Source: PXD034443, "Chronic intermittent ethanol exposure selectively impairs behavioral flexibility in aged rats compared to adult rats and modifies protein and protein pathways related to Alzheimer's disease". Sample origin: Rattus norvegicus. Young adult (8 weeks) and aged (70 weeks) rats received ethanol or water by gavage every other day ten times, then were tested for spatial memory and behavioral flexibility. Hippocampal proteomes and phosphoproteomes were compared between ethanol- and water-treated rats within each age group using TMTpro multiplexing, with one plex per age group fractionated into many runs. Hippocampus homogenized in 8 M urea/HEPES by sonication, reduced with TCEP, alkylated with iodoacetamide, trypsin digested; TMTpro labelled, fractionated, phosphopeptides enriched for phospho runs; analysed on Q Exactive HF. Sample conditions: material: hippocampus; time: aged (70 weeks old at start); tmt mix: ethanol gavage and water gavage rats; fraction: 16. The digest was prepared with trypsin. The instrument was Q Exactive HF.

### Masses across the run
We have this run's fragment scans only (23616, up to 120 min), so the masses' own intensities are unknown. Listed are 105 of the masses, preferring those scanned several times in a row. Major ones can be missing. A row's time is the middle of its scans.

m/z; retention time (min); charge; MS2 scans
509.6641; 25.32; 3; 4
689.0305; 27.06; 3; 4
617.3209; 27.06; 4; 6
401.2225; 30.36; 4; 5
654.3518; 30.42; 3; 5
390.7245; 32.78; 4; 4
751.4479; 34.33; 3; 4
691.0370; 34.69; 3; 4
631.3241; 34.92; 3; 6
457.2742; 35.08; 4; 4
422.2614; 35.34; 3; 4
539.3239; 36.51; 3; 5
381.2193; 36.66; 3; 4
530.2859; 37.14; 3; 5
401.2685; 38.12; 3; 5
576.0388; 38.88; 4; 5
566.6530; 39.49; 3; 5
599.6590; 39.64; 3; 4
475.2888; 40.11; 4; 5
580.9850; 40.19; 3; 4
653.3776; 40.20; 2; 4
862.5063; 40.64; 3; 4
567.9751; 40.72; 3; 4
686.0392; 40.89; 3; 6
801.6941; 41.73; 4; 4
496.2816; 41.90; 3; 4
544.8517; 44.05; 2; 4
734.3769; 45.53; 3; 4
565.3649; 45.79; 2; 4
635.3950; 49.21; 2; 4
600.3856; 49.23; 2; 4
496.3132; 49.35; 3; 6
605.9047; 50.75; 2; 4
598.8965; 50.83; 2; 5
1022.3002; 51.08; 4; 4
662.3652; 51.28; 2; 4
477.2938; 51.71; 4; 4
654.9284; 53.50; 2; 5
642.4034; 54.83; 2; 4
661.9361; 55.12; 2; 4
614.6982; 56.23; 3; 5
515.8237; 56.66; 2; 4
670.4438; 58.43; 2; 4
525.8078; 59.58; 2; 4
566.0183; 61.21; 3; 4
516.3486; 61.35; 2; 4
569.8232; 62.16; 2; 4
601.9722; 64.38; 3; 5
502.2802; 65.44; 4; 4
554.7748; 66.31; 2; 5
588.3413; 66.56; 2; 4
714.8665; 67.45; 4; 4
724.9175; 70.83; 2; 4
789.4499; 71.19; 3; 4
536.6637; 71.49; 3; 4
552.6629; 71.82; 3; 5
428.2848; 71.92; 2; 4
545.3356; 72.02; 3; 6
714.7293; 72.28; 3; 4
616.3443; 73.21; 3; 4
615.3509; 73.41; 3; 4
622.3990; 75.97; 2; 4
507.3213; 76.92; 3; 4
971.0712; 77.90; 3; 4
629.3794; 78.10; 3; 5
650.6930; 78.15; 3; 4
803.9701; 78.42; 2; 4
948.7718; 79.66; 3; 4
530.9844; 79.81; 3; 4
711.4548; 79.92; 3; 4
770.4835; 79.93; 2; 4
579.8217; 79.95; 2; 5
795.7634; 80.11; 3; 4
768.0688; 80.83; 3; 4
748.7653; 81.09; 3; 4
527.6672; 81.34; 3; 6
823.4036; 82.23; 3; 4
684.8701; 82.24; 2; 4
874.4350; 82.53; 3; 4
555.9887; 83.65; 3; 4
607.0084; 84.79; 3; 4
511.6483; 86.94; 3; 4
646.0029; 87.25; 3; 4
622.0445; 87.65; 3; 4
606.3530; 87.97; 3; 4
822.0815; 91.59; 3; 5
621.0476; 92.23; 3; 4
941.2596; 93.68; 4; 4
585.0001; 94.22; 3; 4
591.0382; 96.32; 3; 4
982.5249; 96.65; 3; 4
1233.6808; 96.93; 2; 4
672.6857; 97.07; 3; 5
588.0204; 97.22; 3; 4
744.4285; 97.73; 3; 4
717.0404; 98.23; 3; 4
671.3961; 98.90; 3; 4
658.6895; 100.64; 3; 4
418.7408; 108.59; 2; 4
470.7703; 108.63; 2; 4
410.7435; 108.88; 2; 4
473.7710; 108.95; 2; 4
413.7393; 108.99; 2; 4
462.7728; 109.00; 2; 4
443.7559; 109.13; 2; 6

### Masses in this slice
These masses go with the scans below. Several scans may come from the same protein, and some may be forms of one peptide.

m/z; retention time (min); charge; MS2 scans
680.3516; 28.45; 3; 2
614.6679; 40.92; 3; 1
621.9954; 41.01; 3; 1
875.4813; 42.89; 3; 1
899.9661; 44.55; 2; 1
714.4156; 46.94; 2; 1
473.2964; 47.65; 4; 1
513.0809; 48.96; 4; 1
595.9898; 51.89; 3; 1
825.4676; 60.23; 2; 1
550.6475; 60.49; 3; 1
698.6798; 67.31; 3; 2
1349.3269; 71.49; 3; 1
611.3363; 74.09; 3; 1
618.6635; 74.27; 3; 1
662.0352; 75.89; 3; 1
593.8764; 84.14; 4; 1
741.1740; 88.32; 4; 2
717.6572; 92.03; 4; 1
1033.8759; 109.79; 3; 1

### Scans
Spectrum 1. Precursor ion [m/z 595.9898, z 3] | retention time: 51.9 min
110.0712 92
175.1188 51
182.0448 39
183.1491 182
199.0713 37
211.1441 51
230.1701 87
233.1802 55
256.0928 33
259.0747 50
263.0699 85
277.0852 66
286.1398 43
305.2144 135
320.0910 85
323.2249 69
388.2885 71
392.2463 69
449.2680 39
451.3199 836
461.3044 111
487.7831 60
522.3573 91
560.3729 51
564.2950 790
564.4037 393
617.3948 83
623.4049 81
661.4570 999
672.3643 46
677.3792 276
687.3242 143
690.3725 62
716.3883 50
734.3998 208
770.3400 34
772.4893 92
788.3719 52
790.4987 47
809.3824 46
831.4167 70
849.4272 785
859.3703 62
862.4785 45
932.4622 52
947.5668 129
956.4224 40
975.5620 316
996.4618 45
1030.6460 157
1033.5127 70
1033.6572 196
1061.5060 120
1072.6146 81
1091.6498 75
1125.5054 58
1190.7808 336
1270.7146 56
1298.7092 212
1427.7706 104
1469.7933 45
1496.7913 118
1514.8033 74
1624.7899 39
Assigned peaks: 661.4570 is y(3), 451.3199 is y(1), 564.2950 is b(3), 849.4272 is b(6), 564.4037 is y(2), 677.3792 is b(4), 734.3998 is b(5), 183.1491 is int(PL-CO), 305.2144 is tag ion, 1061.5060 is b(8)-CH4SO, 772.4893 is y(4)-H2O, 263.0699 is int(DM(+15.99)), 320.0910 is int(GDM(+15.99)), 831.4167 is b(6)-H2O, 392.2463 is b(1), 277.0852 is int(M(+15.99)E), 1125.5054 is b(8), 932.4622 is b(7)-CH4SO, 211.1441 is int(PL), 259.0747 is int(M(+15.99)E-H2O), 716.3883 is b(5)-H2O, 790.4987 is y(4), 996.4618 is b(7), 286.1398 is int(GDL), 449.2680 is b(2)
First choice: (+304.21)-SGDLGDM(+15.99)EPLK(+304.21)
Confidence in the match: 99%
From: Catenin delta 1 (Ctnnd1, A0A8I5ZVG2)

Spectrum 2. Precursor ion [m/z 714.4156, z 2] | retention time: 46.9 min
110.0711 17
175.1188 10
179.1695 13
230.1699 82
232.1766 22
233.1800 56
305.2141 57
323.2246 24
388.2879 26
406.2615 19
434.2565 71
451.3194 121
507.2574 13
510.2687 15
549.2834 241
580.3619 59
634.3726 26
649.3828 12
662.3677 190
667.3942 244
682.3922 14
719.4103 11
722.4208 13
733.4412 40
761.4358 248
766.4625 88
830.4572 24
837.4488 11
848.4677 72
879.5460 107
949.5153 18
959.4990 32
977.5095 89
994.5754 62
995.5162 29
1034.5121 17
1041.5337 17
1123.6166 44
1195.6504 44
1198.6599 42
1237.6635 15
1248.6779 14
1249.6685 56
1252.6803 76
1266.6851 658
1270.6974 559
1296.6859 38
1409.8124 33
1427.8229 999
Assigned peaks: 1427.8229 is parent, 761.4358 is b(4), 667.3942 is y(3), 549.2834 is b(2), 662.3677 is b(3), 451.3194 is y(1), 879.5460 is y(5), 977.5095 is b(6), 766.4625 is y(4), 848.4677 is b(5), 434.2565 is b(1), 994.5754 is y(6), 580.3619 is y(2), 305.2141 is tag ion, 733.4412 is a(4), 959.4990 is b(6)-H2O, 634.3726 is a(3), 830.4572 is b(5)-H2O, 406.2615 is a(1), 949.5153 is a(6), 649.3828 is y(3)-H2O
First choice: (+304.21)-EDLVSEK(+304.21)
Confidence in the match: 99%
From: Coiled coil domain containing 88A (Ccdc88a, A0ABK0LW68)

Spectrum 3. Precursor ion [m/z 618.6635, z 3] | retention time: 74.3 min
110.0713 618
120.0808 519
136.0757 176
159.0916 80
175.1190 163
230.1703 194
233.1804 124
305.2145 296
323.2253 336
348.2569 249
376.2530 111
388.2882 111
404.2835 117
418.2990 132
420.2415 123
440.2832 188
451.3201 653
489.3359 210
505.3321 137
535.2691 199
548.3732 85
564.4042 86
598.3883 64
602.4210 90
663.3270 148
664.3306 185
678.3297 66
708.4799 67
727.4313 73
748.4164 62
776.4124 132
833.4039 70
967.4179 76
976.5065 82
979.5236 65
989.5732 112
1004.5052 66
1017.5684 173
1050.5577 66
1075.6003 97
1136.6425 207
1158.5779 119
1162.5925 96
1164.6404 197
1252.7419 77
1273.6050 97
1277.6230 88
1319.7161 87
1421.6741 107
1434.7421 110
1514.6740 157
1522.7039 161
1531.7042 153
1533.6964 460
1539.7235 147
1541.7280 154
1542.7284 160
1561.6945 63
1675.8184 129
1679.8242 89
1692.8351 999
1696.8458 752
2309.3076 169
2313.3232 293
Assigned peaks: 451.3201 is y(1), 120.0808 is imm(F), 305.2145 is tag ion, 535.2691 is b(2), 663.3270 is b(3), 776.4124 is b(4), 420.2415 is b(1), 1434.7421 is y(9), 1319.7161 is y(8), 727.4313 is y(3), 598.3883 is y(2), 748.4164 is a(4)
First choice: (+304.21)-DDQITLDEFK(+304.21) and a sodium ion in place of a proton (+21.982 Da), position not fixed by the fragments
Confidence in the match: 90%
From: Visinin-like protein 1 (Vsnl1, P62762)

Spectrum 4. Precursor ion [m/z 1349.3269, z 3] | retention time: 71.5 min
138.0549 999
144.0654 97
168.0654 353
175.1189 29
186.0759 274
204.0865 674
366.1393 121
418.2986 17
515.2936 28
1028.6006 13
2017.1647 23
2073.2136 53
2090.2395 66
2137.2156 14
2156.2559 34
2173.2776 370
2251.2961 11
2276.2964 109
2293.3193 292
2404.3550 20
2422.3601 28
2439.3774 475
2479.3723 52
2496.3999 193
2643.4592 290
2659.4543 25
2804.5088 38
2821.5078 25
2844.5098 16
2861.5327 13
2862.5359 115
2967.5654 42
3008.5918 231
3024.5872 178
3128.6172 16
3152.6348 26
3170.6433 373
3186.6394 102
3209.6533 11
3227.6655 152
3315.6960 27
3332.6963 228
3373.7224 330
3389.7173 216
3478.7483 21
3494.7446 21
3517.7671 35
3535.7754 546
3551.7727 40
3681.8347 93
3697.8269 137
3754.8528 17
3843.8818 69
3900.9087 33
Assigned peaks: no assignments
First choice: no reliable match

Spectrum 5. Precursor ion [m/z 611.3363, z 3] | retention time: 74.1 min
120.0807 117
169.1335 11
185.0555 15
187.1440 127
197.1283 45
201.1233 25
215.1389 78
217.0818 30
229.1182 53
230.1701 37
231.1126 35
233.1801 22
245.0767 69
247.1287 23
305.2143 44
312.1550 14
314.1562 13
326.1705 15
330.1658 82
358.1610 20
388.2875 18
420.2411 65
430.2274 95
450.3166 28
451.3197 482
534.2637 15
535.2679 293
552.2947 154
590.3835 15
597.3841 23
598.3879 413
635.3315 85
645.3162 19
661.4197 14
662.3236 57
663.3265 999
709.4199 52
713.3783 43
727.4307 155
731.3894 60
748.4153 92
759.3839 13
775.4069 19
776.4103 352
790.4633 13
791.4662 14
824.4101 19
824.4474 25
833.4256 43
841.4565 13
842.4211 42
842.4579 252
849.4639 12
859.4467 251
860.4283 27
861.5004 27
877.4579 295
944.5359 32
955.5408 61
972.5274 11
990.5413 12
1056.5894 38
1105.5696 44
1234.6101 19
Relative to scan 3, the neutral mass is about 21.98 Da lighter. Shared peaks include scan 3's b(1), b(2), b(3), b(4), y(1), y(2) and y(3).
Assigned peaks: 663.3265 is b(3), 451.3197 is y(1), 598.3879 is y(2), 776.4103 is b(4), 877.4579 is b(5), 535.2679 is b(2), 842.4579 is y(4), 859.4467 is b(5)-H2O, 727.4307 is y(3), 187.1440 is int(IT-CO), 120.0807 is imm(F), 748.4153 is a(4), 635.3315 is a(3), 330.1658 is int(TLD), 215.1389 is int(IT), 245.0767 is int(DE), 420.2411 is b(1), 955.5408 is y(5), 229.1182 is int(LD), 709.4199 is y(3)-H2O, 197.1283 is int(IT-H2O), 305.2143 is tag ion, 1105.5696 is b(7), 1056.5894 is y(6), 217.0818 is int(DE-CO), 860.4283 is b(5)-NH3, 201.1233 is int(LD-CO), 824.4474 is y(4)-H2O, 358.1610 is int(LDE), 645.3162 is b(3)-H2O, 1234.6101 is b(8), 312.1550 is int(TLD-H2O), 759.3839 is b(4)-NH3, 990.5413 is b(6), 849.4639 is a(5), 972.5274 is b(6)-H2O
First choice: (+304.21)-DDQITLDEFK(+304.21)
Confidence in the match: 99%
From: Visinin-like protein 1 (Vsnl1, P62762)

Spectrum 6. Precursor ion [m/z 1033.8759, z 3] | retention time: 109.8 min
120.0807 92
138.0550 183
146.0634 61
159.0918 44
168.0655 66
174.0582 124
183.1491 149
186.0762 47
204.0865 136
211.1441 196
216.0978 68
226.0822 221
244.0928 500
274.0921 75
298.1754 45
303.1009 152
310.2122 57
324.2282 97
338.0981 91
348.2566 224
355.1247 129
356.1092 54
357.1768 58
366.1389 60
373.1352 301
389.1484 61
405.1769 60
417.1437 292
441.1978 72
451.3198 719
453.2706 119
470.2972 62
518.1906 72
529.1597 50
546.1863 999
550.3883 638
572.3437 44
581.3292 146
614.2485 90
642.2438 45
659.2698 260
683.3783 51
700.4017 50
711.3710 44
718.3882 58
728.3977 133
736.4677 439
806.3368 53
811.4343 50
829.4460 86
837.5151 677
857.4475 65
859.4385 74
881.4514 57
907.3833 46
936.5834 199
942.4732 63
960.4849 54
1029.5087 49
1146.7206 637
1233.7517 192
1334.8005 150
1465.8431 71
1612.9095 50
Assigned peaks: 546.1863 is b(4), 451.3198 is y(1), 837.5151 is y(4), 550.3883 is y(2), 1146.7206 is y(7), 244.0928 is int(EN), 736.4677 is y(3), 373.1352 is int(ENE), 417.1437 is b(3), 659.2698 is b(5), 226.0822 is int(EN-H2O), 936.5834 is y(5), 211.1441 is int(PL), 1233.7517 is y(8), 303.1009 is b(2), 1334.8005 is y(9), 183.1491 is int(PL-CO), 581.3292 is int(PLLEQ), 728.3977 is int(PLLEQF), 355.1247 is int(ENE-H2O), 174.0582 is b(1), 453.2706 is int(PLLE), 324.2282 is int(PLL), 120.0807 is imm(F), 518.1906 is a(4), 1465.8431 is y(10), 216.0978 is int(EN-CO), 146.0634 is a(1), 389.1484 is a(3), 405.1769 is int(EQF), 357.1768 is int(NEI), 310.2122 is int(PLV), 806.3368 is b(6), 1612.9095 is y(11), 529.1597 is b(4)-NH3, 907.3833 is b(7), 642.2438 is b(5)-NH3, 298.1754 is int(SPL), 159.0918 is imm(W)
First choice: (+42.01)-MENEIFTPLLEQFMTSPLVTWVK(+304.21)
Confidence in the match: 99%
From: Coiled coil domain containing 88A (Ccdc88a, A0ABK0LW68)

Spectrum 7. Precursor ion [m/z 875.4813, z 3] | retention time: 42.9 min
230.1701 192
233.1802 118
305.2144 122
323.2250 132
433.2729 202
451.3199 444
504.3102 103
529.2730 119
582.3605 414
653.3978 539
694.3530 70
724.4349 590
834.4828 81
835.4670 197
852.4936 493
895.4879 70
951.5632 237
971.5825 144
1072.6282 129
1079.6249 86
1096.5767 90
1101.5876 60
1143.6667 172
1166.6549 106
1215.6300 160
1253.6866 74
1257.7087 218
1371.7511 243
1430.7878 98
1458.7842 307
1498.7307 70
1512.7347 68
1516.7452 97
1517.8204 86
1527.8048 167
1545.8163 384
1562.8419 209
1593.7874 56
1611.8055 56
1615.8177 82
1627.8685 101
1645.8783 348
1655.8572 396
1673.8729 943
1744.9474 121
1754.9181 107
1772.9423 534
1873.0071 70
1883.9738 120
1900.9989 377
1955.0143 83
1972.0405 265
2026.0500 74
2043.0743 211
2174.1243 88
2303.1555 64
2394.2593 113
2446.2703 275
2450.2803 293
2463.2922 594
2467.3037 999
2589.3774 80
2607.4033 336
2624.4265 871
Assigned peaks: no assignments
First choice: unassigned

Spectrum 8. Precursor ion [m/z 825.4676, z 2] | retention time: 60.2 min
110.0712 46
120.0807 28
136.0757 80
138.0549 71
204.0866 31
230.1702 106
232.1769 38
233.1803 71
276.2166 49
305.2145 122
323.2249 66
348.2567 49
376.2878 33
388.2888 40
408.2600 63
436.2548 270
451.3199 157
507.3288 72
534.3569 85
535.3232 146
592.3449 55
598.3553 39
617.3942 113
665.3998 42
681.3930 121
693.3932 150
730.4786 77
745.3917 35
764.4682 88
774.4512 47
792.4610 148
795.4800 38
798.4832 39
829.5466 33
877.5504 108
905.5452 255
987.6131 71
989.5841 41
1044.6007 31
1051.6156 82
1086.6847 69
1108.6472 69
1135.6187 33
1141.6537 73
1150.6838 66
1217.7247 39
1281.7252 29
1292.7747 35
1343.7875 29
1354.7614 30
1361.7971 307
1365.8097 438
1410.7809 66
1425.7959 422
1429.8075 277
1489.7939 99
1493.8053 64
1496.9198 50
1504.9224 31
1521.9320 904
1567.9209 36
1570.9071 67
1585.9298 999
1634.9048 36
Assigned peaks: 436.2548 is b(1), 905.5452 is b(6), 451.3199 is y(1), 693.3932 is b(4), 792.4610 is b(5), 535.3232 is b(2), 305.2145 is tag ion, 681.3930 is y(3)-CH4SO, 877.5504 is a(6), 764.4682 is a(5), 534.3569 is y(2)-CH4SO, 1051.6156 is y(7)-CH4SO, 507.3288 is a(2), 1150.6838 is y(8)-CH4SO, 408.2600 is a(1), 592.3449 is b(3), 774.4512 is b(5)-H2O, 665.3998 is a(4), 598.3553 is y(2), 745.3917 is y(3), 1135.6187 is b(8)-CH4SO
First choice: (+304.21)-MVGTVIM(+15.99)M(+15.99)K(+304.21)
Confidence in the match: 99%
From: Visinin-like protein 1 (Vsnl1, P62762)

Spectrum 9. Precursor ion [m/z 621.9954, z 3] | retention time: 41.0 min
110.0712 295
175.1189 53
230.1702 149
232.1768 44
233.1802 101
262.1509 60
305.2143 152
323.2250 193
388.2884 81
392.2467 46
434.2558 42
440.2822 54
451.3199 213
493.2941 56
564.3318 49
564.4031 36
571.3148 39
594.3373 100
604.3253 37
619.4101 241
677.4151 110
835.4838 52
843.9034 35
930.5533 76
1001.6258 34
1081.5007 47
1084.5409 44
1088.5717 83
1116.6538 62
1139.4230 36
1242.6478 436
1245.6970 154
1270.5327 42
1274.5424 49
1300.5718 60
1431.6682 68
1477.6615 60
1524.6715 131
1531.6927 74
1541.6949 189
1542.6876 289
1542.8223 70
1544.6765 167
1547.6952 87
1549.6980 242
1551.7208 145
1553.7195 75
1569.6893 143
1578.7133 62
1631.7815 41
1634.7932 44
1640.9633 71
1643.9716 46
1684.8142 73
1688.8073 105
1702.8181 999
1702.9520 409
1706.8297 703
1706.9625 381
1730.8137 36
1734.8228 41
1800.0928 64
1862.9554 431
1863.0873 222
Assigned peaks: 1242.6478 is y(7), 110.0712 is imm(H), 451.3199 is y(1), 305.2143 is tag ion, 594.3373 is a(3), 1300.5718 is b(8), 493.2941 is b(2), 392.2467 is b(1), 604.3253 is b(3)-H2O, 564.4031 is y(2)
First choice: (+304.21)-STEFNEHELK(+304.21) + a sodium ion in place of a proton (+21.982 Da) (site open)
Confidence in the match: 35%
From: Visinin-like protein 1 (Vsnl1, P62762), if the peptide is right

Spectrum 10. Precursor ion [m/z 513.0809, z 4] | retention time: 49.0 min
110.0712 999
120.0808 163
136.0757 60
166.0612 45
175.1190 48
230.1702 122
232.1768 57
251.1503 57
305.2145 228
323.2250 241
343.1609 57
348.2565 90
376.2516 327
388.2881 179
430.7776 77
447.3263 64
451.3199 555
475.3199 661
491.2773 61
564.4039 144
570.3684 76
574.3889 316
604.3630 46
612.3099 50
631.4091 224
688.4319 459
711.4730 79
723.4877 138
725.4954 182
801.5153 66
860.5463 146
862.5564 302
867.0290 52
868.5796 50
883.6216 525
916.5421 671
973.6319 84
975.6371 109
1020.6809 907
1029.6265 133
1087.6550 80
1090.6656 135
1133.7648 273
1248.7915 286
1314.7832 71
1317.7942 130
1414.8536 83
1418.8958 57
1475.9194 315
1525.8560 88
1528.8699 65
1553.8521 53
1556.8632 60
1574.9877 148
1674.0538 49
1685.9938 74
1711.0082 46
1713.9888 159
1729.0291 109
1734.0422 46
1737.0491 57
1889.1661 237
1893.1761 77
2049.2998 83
Assigned peaks: 110.0712 is imm(H), 1020.6809 is y(3), 916.5421 is b(7), 475.3199 is b(2), 451.3199 is y(1), 883.6216 is y(2), 688.4319 is b(5), 376.2516 is b(1), 574.3889 is b(3), 1475.9194 is y(8), 1248.7915 is y(5), 1133.7648 is y(4), 305.2145 is tag ion, 631.4091 is b(4), 1574.9877 is y(9), 1029.6265 is b(8), 348.2565 is a(1), 2049.2998 is parent, 570.3684 is int(HK(+304.21)), 801.5153 is b(6), 447.3263 is a(2), 251.1503 is int(IH), 1418.8958 is y(7), 343.1609 is int(GGLD), 1674.0538 is y(10)
First choice: (+304.21)-AVVGGLDIHK(+304.21)K(+304.21)
Confidence in the match: 99%
From: Calcineurin subunit B type 1 (Ppp3r1, P63100)

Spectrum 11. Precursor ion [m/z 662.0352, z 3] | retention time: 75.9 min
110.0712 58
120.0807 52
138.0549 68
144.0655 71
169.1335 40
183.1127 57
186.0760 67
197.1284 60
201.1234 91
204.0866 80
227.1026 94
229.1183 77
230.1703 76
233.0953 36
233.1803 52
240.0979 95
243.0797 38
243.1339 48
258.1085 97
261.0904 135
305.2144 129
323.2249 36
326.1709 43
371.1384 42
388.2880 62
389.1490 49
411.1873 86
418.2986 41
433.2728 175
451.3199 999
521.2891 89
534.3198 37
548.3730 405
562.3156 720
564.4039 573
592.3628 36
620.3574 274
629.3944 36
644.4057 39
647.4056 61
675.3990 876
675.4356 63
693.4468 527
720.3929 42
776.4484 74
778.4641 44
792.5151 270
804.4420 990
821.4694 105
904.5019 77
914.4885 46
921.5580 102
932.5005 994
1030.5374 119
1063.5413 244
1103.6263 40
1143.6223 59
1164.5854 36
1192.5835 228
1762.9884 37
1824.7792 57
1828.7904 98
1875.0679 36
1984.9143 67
Assigned peaks: 451.3199 is y(1), 932.5005 is b(5), 804.4420 is b(4), 675.3990 is b(3), 562.3156 is b(2), 564.4039 is y(2), 693.4468 is y(3), 792.5151 is y(4), 1063.5413 is b(6), 1192.5835 is b(7), 433.2728 is b(1), 261.0904 is int(ME), 305.2144 is tag ion, 921.5580 is y(5), 258.1085 is int(EQ), 240.0979 is int(EQ-H2O), 201.1234 is int(EV-CO), 229.1183 is int(EV), 904.5019 is a(5), 776.4484 is a(4), 675.4356 is y(3)-H2O, 647.4056 is a(3), 389.1490 is int(EQM), 243.1339 is int(EL), 914.4885 is b(5)-H2O, 371.1384 is int(EQM-H2O), 243.0797 is int(ME-H2O), 534.3198 is a(2), 233.0953 is int(ME-CO), 1164.5854 is a(7)
First choice: (+304.21)-QELEQMEVELK(+304.21)
Confidence in the match: 99%
From: Coiled coil domain containing 88A (Ccdc88a, A0ABK0LW68)

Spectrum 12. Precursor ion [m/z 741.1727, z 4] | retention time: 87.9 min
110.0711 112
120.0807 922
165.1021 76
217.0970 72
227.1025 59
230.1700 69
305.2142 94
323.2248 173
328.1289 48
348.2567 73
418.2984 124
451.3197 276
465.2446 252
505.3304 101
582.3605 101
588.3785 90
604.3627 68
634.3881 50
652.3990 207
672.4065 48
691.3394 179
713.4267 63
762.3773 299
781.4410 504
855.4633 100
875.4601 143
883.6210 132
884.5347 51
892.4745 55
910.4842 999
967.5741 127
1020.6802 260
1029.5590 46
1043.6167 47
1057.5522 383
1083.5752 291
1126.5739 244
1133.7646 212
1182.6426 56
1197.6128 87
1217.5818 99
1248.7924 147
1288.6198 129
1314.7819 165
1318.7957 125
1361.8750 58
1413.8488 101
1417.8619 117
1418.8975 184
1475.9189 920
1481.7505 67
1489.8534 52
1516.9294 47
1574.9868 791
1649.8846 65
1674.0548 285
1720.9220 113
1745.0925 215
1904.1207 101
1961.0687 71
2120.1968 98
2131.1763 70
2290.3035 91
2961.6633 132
Against scan 10, the neutral mass is about 912.37 Da heavier. Recurring here: scan 10's y(2), y(3), y(4), y(5), y(7), y(8), y(9) and y(10). Shifted by that mass: scan 10's b(1) to 1288.6198 (b(8) here).
Assigned peaks: 910.4842 is b(5), 120.0807 is imm(F), 1475.9189 is y(8), 1574.9868 is y(9), 781.4410 is b(4), 1057.5522 is b(6), 1674.0548 is y(10), 451.3197 is y(1), 1020.6802 is y(3), 1745.0925 is y(11), 1133.7646 is y(4), 652.3990 is b(3), 1418.8975 is y(7), 1248.7924 is y(5), 883.6210 is y(2), 2961.6633 is parent, 1288.6198 is b(8), 418.2984 is b(1), 110.0711 is imm(H), 505.3304 is b(2), 1217.5818 is b(7), 305.2142 is tag ion, 1361.8750 is y(6), 892.4745 is b(5)-H2O, 634.3881 is b(3)-H2O, 1029.5590 is a(6)
First choice: (+304.21)-ISFEEFC(+57.02)AVVGGLDIHK(+304.21)K(+304.21)
Confidence in the match: 99%
From: Calcineurin subunit B type 1 (Ppp3r1, P63100)

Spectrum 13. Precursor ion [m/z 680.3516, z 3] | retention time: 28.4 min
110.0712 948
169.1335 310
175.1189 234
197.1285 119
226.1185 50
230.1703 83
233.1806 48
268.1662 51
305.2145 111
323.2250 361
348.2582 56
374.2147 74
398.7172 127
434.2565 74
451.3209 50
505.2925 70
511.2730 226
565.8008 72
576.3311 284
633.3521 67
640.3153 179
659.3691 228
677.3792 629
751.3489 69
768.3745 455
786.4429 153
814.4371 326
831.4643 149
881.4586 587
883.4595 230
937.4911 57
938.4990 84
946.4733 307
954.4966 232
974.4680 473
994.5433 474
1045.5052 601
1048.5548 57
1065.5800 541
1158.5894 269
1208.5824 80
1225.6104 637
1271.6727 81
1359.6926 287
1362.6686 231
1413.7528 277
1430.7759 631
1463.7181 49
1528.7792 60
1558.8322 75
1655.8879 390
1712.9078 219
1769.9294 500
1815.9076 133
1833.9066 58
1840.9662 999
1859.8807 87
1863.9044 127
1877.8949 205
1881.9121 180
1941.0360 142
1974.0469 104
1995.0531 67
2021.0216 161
Assigned peaks: 110.0712 is imm(H), 1225.6104 is y(10), 677.3792 is b(4), 1045.5052 is b(7), 881.4586 is y(7), 1065.5800 is y(9), 994.5433 is y(8), 974.4680 is b(6), 768.3745 is y(6), 814.4371 is b(5), 946.4733 is a(6), 576.3311 is b(3), 1158.5894 is b(8), 175.1189 is y(1), 1362.6686 is y(11), 659.3691 is b(4)-H2O, 511.2730 is y(4), 640.3153 is y(5), 786.4429 is a(5), 398.7172 is b(5)-H2O^2, 305.2145 is tag ion, 1271.6727 is b(9), 1208.5824 is y(10)-NH3, 374.2147 is y(3), 434.2565 is b(1), 505.2925 is b(2), 751.3489 is y(6)-NH3, 1528.7792 is b(11), 1048.5548 is y(9)-NH3, 1463.7181 is y(12)
First choice: (+304.21)-EAATHC(+57.02)ALLQEHAQR
Confidence in the match: 99%
From: SZT2 subunit of KICSTOR complex (Szt2, D3ZUQ8)

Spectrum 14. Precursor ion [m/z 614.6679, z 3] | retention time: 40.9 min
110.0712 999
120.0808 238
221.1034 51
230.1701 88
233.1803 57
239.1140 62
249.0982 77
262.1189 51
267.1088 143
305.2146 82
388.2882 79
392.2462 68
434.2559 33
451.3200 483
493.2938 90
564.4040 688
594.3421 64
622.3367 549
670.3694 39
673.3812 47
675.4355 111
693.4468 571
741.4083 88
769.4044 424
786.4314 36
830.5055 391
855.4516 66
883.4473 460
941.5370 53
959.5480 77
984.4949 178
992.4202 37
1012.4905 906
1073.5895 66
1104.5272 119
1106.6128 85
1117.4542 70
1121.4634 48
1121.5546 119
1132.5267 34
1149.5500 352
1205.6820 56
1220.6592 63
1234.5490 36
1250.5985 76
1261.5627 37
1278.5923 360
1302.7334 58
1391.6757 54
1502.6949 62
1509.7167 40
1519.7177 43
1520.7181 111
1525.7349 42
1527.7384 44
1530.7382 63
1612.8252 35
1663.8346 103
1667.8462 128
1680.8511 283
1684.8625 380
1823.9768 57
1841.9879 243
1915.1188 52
Assigned peaks: 110.0712 is imm(H), 1012.4905 is b(6), 564.4040 is y(2), 693.4468 is y(3), 622.3367 is b(3), 451.3200 is y(1), 883.4473 is b(5), 769.4044 is b(4), 830.5055 is y(4), 1278.5923 is b(8), 1149.5500 is b(7), 1841.9879 is parent, 120.0808 is imm(F), 984.4949 is a(6), 267.1088 is int(EH), 1121.5546 is a(7), 675.4355 is y(3)-H2O, 493.2938 is b(2), 741.4083 is a(4), 305.2146 is tag ion, 249.0982 is int(EH-H2O), 959.5480 is y(5), 1250.5985 is a(8), 392.2462 is b(1), 855.4516 is a(5), 1073.5895 is y(6), 594.3421 is a(3), 1220.6592 is y(7), 239.1140 is int(EH-CO), 1391.6757 is b(9), 941.5370 is y(5)-H2O, 262.1189 is int(FN), 1261.5627 is b(8)-NH3, 1132.5267 is b(7)-NH3
First choice: (+304.21)-STEFNEHELK(+304.21)
Confidence in the match: 99%
From: Visinin-like protein 1 (Vsnl1, P62762)

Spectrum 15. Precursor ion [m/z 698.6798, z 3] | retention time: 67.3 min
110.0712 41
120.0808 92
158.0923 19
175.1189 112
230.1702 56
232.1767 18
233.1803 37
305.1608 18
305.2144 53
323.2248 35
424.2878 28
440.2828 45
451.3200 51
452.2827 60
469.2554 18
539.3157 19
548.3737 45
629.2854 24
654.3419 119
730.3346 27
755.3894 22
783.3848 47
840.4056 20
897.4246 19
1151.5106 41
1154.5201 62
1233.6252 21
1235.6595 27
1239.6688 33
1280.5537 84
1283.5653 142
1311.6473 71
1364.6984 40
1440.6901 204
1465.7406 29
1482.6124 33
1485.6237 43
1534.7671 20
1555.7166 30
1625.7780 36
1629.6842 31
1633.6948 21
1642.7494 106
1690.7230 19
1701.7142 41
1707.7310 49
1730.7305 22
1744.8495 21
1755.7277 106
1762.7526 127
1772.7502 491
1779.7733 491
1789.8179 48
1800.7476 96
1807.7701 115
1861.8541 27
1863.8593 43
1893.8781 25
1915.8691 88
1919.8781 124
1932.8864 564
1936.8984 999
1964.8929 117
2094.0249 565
Assigned peaks: no assignments
First choice: not identified

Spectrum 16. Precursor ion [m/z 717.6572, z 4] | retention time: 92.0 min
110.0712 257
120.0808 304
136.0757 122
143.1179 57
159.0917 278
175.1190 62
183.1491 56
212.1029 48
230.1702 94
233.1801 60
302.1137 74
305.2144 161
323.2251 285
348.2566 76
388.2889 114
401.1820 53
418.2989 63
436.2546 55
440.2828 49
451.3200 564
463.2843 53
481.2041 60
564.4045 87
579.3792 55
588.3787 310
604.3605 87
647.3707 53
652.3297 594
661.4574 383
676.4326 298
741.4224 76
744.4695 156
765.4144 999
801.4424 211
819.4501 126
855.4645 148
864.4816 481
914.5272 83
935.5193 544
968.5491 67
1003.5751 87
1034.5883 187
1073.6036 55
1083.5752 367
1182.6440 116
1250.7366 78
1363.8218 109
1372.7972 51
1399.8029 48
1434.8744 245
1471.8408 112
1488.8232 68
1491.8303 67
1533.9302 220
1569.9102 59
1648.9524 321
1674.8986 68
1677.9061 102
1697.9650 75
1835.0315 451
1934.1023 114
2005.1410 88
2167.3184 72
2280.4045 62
Assigned peaks: no assignments
First choice: no confident match

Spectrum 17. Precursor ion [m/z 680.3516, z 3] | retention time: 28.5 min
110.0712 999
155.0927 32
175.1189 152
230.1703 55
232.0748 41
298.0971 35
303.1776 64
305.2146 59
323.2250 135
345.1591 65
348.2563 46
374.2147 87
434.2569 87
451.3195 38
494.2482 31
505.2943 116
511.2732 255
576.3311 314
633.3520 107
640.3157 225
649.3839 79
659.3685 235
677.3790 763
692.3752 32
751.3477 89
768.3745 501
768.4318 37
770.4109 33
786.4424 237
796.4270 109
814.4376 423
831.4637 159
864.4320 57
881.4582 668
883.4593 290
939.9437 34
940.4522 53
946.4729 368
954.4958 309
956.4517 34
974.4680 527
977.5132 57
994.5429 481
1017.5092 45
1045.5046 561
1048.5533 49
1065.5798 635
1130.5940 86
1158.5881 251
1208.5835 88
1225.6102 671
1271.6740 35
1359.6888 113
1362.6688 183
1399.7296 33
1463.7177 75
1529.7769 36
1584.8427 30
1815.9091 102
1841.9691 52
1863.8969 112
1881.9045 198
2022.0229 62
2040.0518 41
The same precursor as scan 13 and at about the same time. Shared peaks include scan 13's y(5), y(6), y(7), y(8), y(9), y(10), y(11) and y(12).
Assigned peaks: 110.0712 is imm(H), 677.3790 is b(4), 1225.6102 is y(10), 881.4582 is y(7), 1065.5798 is y(9), 1045.5046 is b(7), 974.4680 is b(6), 768.3745 is y(6), 994.5429 is y(8), 814.4376 is b(5), 946.4729 is a(6), 576.3311 is b(3), 511.2732 is y(4), 1158.5881 is b(8), 786.4424 is a(5), 659.3685 is b(4)-H2O, 640.3157 is y(5), 1362.6688 is y(11), 175.1189 is y(1), 505.2943 is b(2), 796.4270 is b(5)-H2O, 751.3477 is y(6)-NH3, 1208.5835 is y(10)-NH3, 374.2147 is y(3), 434.2569 is b(1), 1130.5940 is a(8), 649.3839 is a(4), 1463.7177 is y(12), 345.1591 is int(C(+57.02)AL), 303.1776 is y(2), 305.2146 is tag ion, 864.4320 is y(7)-NH3, 977.5132 is y(8)-NH3, 1048.5533 is y(9)-NH3, 1017.5092 is a(7), 232.0748 is int(C(+57.02)A), 1271.6740 is b(9), 298.0971 is int(HC(+57.02)), 956.4517 is b(6)-H2O, 1399.7296 is b(10), 494.2482 is y(4)-NH3
First choice: (+304.21)-EAATHC(+57.02)ALLQEHAQR
Confidence in the match: 99%
From: SZT2 subunit of KICSTOR complex (Szt2, D3ZUQ8)

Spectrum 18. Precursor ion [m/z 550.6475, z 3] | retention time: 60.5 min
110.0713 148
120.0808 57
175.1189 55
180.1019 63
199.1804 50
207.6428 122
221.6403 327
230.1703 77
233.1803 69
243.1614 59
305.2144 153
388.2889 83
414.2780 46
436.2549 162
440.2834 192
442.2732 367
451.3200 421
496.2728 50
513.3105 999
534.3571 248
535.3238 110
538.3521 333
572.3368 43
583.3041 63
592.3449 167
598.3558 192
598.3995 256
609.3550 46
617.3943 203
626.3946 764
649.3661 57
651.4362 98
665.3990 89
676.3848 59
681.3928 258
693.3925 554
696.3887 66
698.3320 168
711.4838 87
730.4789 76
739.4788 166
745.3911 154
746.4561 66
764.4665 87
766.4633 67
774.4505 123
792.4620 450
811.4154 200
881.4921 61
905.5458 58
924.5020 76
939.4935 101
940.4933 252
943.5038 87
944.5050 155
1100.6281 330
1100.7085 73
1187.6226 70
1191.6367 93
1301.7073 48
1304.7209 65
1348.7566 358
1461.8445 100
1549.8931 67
The same neutral mass as scan 8, in a different charge state and at about the same time. Shared peaks include that scan's b(2), b(3), b(4), b(5), b(6), y(1), y(2) and y(3).
Assigned peaks: 693.3925 is b(4), 792.4620 is b(5), 451.3200 is y(1), 681.3928 is y(3)-CH4SO, 534.3571 is y(2)-CH4SO, 598.3558 is y(2), 592.3449 is b(3), 436.2549 is b(1), 745.3911 is y(3), 305.2144 is tag ion, 774.4505 is b(5)-H2O, 535.3238 is b(2), 665.3990 is a(4), 764.4665 is a(5), 905.5458 is b(6)
First choice: (+304.21)-MVGTVIM(+15.99)M(+15.99)K(+304.21)
Confidence in the match: 99%
From: Visinin-like protein 1 (Vsnl1, P62762)

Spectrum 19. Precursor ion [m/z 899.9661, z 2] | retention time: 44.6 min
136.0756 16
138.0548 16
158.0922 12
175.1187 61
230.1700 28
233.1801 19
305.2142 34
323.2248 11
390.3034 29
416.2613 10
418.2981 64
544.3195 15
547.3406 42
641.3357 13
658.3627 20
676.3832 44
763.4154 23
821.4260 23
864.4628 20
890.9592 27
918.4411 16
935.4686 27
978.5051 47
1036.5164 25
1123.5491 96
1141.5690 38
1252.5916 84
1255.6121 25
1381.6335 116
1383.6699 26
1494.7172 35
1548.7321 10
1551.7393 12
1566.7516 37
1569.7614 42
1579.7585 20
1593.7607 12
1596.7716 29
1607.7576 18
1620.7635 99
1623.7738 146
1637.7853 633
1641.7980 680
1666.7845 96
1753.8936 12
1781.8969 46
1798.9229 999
Assigned peaks: 1798.9229 is parent, 1381.6335 is y(11), 1123.5491 is y(9), 1252.5916 is y(10), 418.2981 is b(1), 175.1187 is y(1), 978.5051 is b(6), 676.3832 is b(3), 547.3406 is b(2), 1141.5690 is b(7), 305.2142 is tag ion, 390.3034 is a(1), 890.9592 is parent-H2O^2, 935.4686 is y(7), 1383.6699 is b(9), 1255.6121 is b(8), 1036.5164 is y(8), 763.4154 is b(4), 821.4260 is y(6), 864.4628 is b(5), 658.3627 is y(5), 918.4411 is y(7)-NH3, 136.0756 is imm(Y), 544.3195 is y(4), 641.3357 is y(5)-NH3, 158.0922 is y(1)-NH3, 416.2613 is y(3)
First choice: (+304.21)-LEESTNYNQQLR
Confidence in the match: 99%
From: Coiled coil domain containing 88A (Ccdc88a, A0ABK0LW68)

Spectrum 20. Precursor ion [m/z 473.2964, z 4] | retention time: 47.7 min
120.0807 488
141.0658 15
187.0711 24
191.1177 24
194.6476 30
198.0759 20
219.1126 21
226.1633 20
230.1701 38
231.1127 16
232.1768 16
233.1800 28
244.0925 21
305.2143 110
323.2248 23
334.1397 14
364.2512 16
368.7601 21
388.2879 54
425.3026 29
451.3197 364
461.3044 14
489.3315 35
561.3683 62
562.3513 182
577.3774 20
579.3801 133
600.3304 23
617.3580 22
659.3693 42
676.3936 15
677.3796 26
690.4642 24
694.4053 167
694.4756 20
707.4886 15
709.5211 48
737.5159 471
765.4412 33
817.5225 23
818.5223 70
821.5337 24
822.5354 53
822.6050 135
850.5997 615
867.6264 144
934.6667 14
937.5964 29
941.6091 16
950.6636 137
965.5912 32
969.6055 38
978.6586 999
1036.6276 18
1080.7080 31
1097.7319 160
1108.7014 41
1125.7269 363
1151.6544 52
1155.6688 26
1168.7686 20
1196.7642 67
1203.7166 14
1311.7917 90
Assigned peaks: 978.6586 is b(3), 850.5997 is b(2), 120.0807 is imm(F), 737.5159 is b(1), 451.3197 is y(1), 1125.7269 is b(4), 562.3513 is y(2)-NH3, 694.4053 is y(3), 1097.7319 is a(4), 950.6636 is a(3), 822.6050 is a(2), 579.3801 is y(2), 305.2143 is tag ion, 1311.7917 is b(6), 1196.7642 is b(5), 561.3683 is y(2)-H2O, 709.5211 is a(1), 1108.7014 is b(4)-NH3, 765.4412 is y(4), 677.3796 is y(3)-NH3, 191.1177 is int(FA-CO), 187.0711 is int(AD), 219.1126 is int(FA), 244.0925 is int(DQ), 1168.7686 is a(5), 226.1633 is y(1)^2, 676.3936 is y(3)-H2O, 334.1397 is int(FAD)
First choice: (+304.21)-K(+304.21)IQFADQK(+304.21)
Confidence in the match: 99%
From: Adenosylhomocysteinase-like 2 (Ahcyl2, A0A8I6ABA9)

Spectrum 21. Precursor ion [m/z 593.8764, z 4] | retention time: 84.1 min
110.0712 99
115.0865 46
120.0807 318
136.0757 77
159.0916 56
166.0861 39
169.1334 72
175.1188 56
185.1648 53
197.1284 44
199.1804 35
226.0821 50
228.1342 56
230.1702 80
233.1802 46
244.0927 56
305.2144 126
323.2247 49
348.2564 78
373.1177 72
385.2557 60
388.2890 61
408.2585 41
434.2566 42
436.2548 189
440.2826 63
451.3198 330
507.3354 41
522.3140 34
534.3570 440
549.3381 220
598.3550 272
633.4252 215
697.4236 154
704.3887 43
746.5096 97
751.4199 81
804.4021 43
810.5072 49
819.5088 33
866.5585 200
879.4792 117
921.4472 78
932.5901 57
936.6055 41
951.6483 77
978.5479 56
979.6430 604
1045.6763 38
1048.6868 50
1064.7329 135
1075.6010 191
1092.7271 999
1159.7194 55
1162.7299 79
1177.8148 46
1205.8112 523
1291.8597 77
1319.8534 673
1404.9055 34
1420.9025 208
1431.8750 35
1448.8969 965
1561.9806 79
Assigned peaks: 1092.7271 is b(4), 1448.8969 is b(7), 1319.8534 is b(6), 979.6430 is b(3), 1205.8112 is b(5), 534.3570 is y(2)-CH4SO, 451.3198 is y(1), 598.3550 is y(2), 633.4252 is y(3)-CH4SO, 1420.9025 is a(7), 866.5585 is b(2), 697.4236 is y(3), 1064.7329 is a(4), 305.2144 is tag ion, 746.5096 is y(4)-CH4SO, 1561.9806 is b(8), 1291.8597 is a(6), 951.6483 is a(3), 228.1342 is int(IN), 244.0927 is int(NE), 226.0821 is int(NE-H2O), 810.5072 is y(4), 1177.8148 is a(5), 1431.8750 is b(7)-NH3
First choice: (+304.21)-K(+304.21)ELIINEILVM(+15.99)K(+304.21) with an M+1 precursor
Confidence in the match: 99%
From: Serine/threonine-protein kinase PAK 2 (Pak2, Q64303)

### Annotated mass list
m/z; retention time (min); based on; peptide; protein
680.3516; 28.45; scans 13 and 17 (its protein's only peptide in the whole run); (+304.21)-EAATHC(+57.02)ALLQEHAQR; Szt2 (rests on one peptide)
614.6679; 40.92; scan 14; (+304.21)-STEFNEHELK(+304.21); Vsnl1
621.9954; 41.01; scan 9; (+304.21)-STEFNEHELK(+304.21) + a sodium ion in place of a proton (+21.982 Da) (site open) (only a guess); Vsnl1, if the peptide is right
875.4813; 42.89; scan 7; not assigned; -
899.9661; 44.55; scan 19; (+304.21)-LEESTNYNQQLR; Ccdc88a
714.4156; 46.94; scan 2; (+304.21)-EDLVSEK(+304.21); Ccdc88a
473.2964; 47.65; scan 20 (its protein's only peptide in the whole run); (+304.21)-K(+304.21)IQFADQK(+304.21); Ahcyl2 (rests on one peptide)
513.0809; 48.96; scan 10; (+304.21)-AVVGGLDIHK(+304.21)K(+304.21); Ppp3r1
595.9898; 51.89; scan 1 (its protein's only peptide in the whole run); (+304.21)-SGDLGDM(+15.99)EPLK(+304.21); Ctnnd1 (rests on one peptide)
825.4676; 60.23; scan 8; (+304.21)-MVGTVIM(+15.99)M(+15.99)K(+304.21); Vsnl1
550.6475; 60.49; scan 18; (+304.21)-MVGTVIM(+15.99)M(+15.99)K(+304.21); Vsnl1
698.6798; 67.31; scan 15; not assigned; -
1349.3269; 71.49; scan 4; not assigned; -
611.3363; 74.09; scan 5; (+304.21)-DDQITLDEFK(+304.21); Vsnl1
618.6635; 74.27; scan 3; (+304.21)-DDQITLDEFK(+304.21) and a sodium ion in place of a proton (+21.982 Da), position not fixed by the fragments; Vsnl1
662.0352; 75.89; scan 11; (+304.21)-QELEQMEVELK(+304.21); Ccdc88a
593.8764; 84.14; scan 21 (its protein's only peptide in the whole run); (+304.21)-K(+304.21)ELIINEILVM(+15.99)K(+304.21) with an M+1 precursor; Pak2 (rests on one peptide)
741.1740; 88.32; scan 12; (+304.21)-ISFEEFC(+57.02)AVVGGLDIHK(+304.21)K(+304.21); Ppp3r1
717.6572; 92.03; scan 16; not assigned; -
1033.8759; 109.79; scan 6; (+42.01)-MENEIFTPLLEQFMTSPLVTWVK(+304.21); Ccdc88a

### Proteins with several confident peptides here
- Scans 2, 6, 11 and 19: 4 peptides of Coiled coil domain containing 88A (Ccdc88a, A0ABK0LW68). These scans cover residues 1-23, 279-289, 909-915 and 983-994 of its 2016 residues.
- Scans 3, 5, 8, 14 and 18: 3 peptides of Visinin-like protein 1 (Vsnl1, P62762). These scans cover residues 19-28, 131-139 and 163-172 of its 191 residues. Scan 9 may belong here too.
- Scans 10 and 12: 2 peptides of Calcineurin subunit B type 1 (Ppp3r1, P63100). These scans cover residues 148-165 of its 170 residues.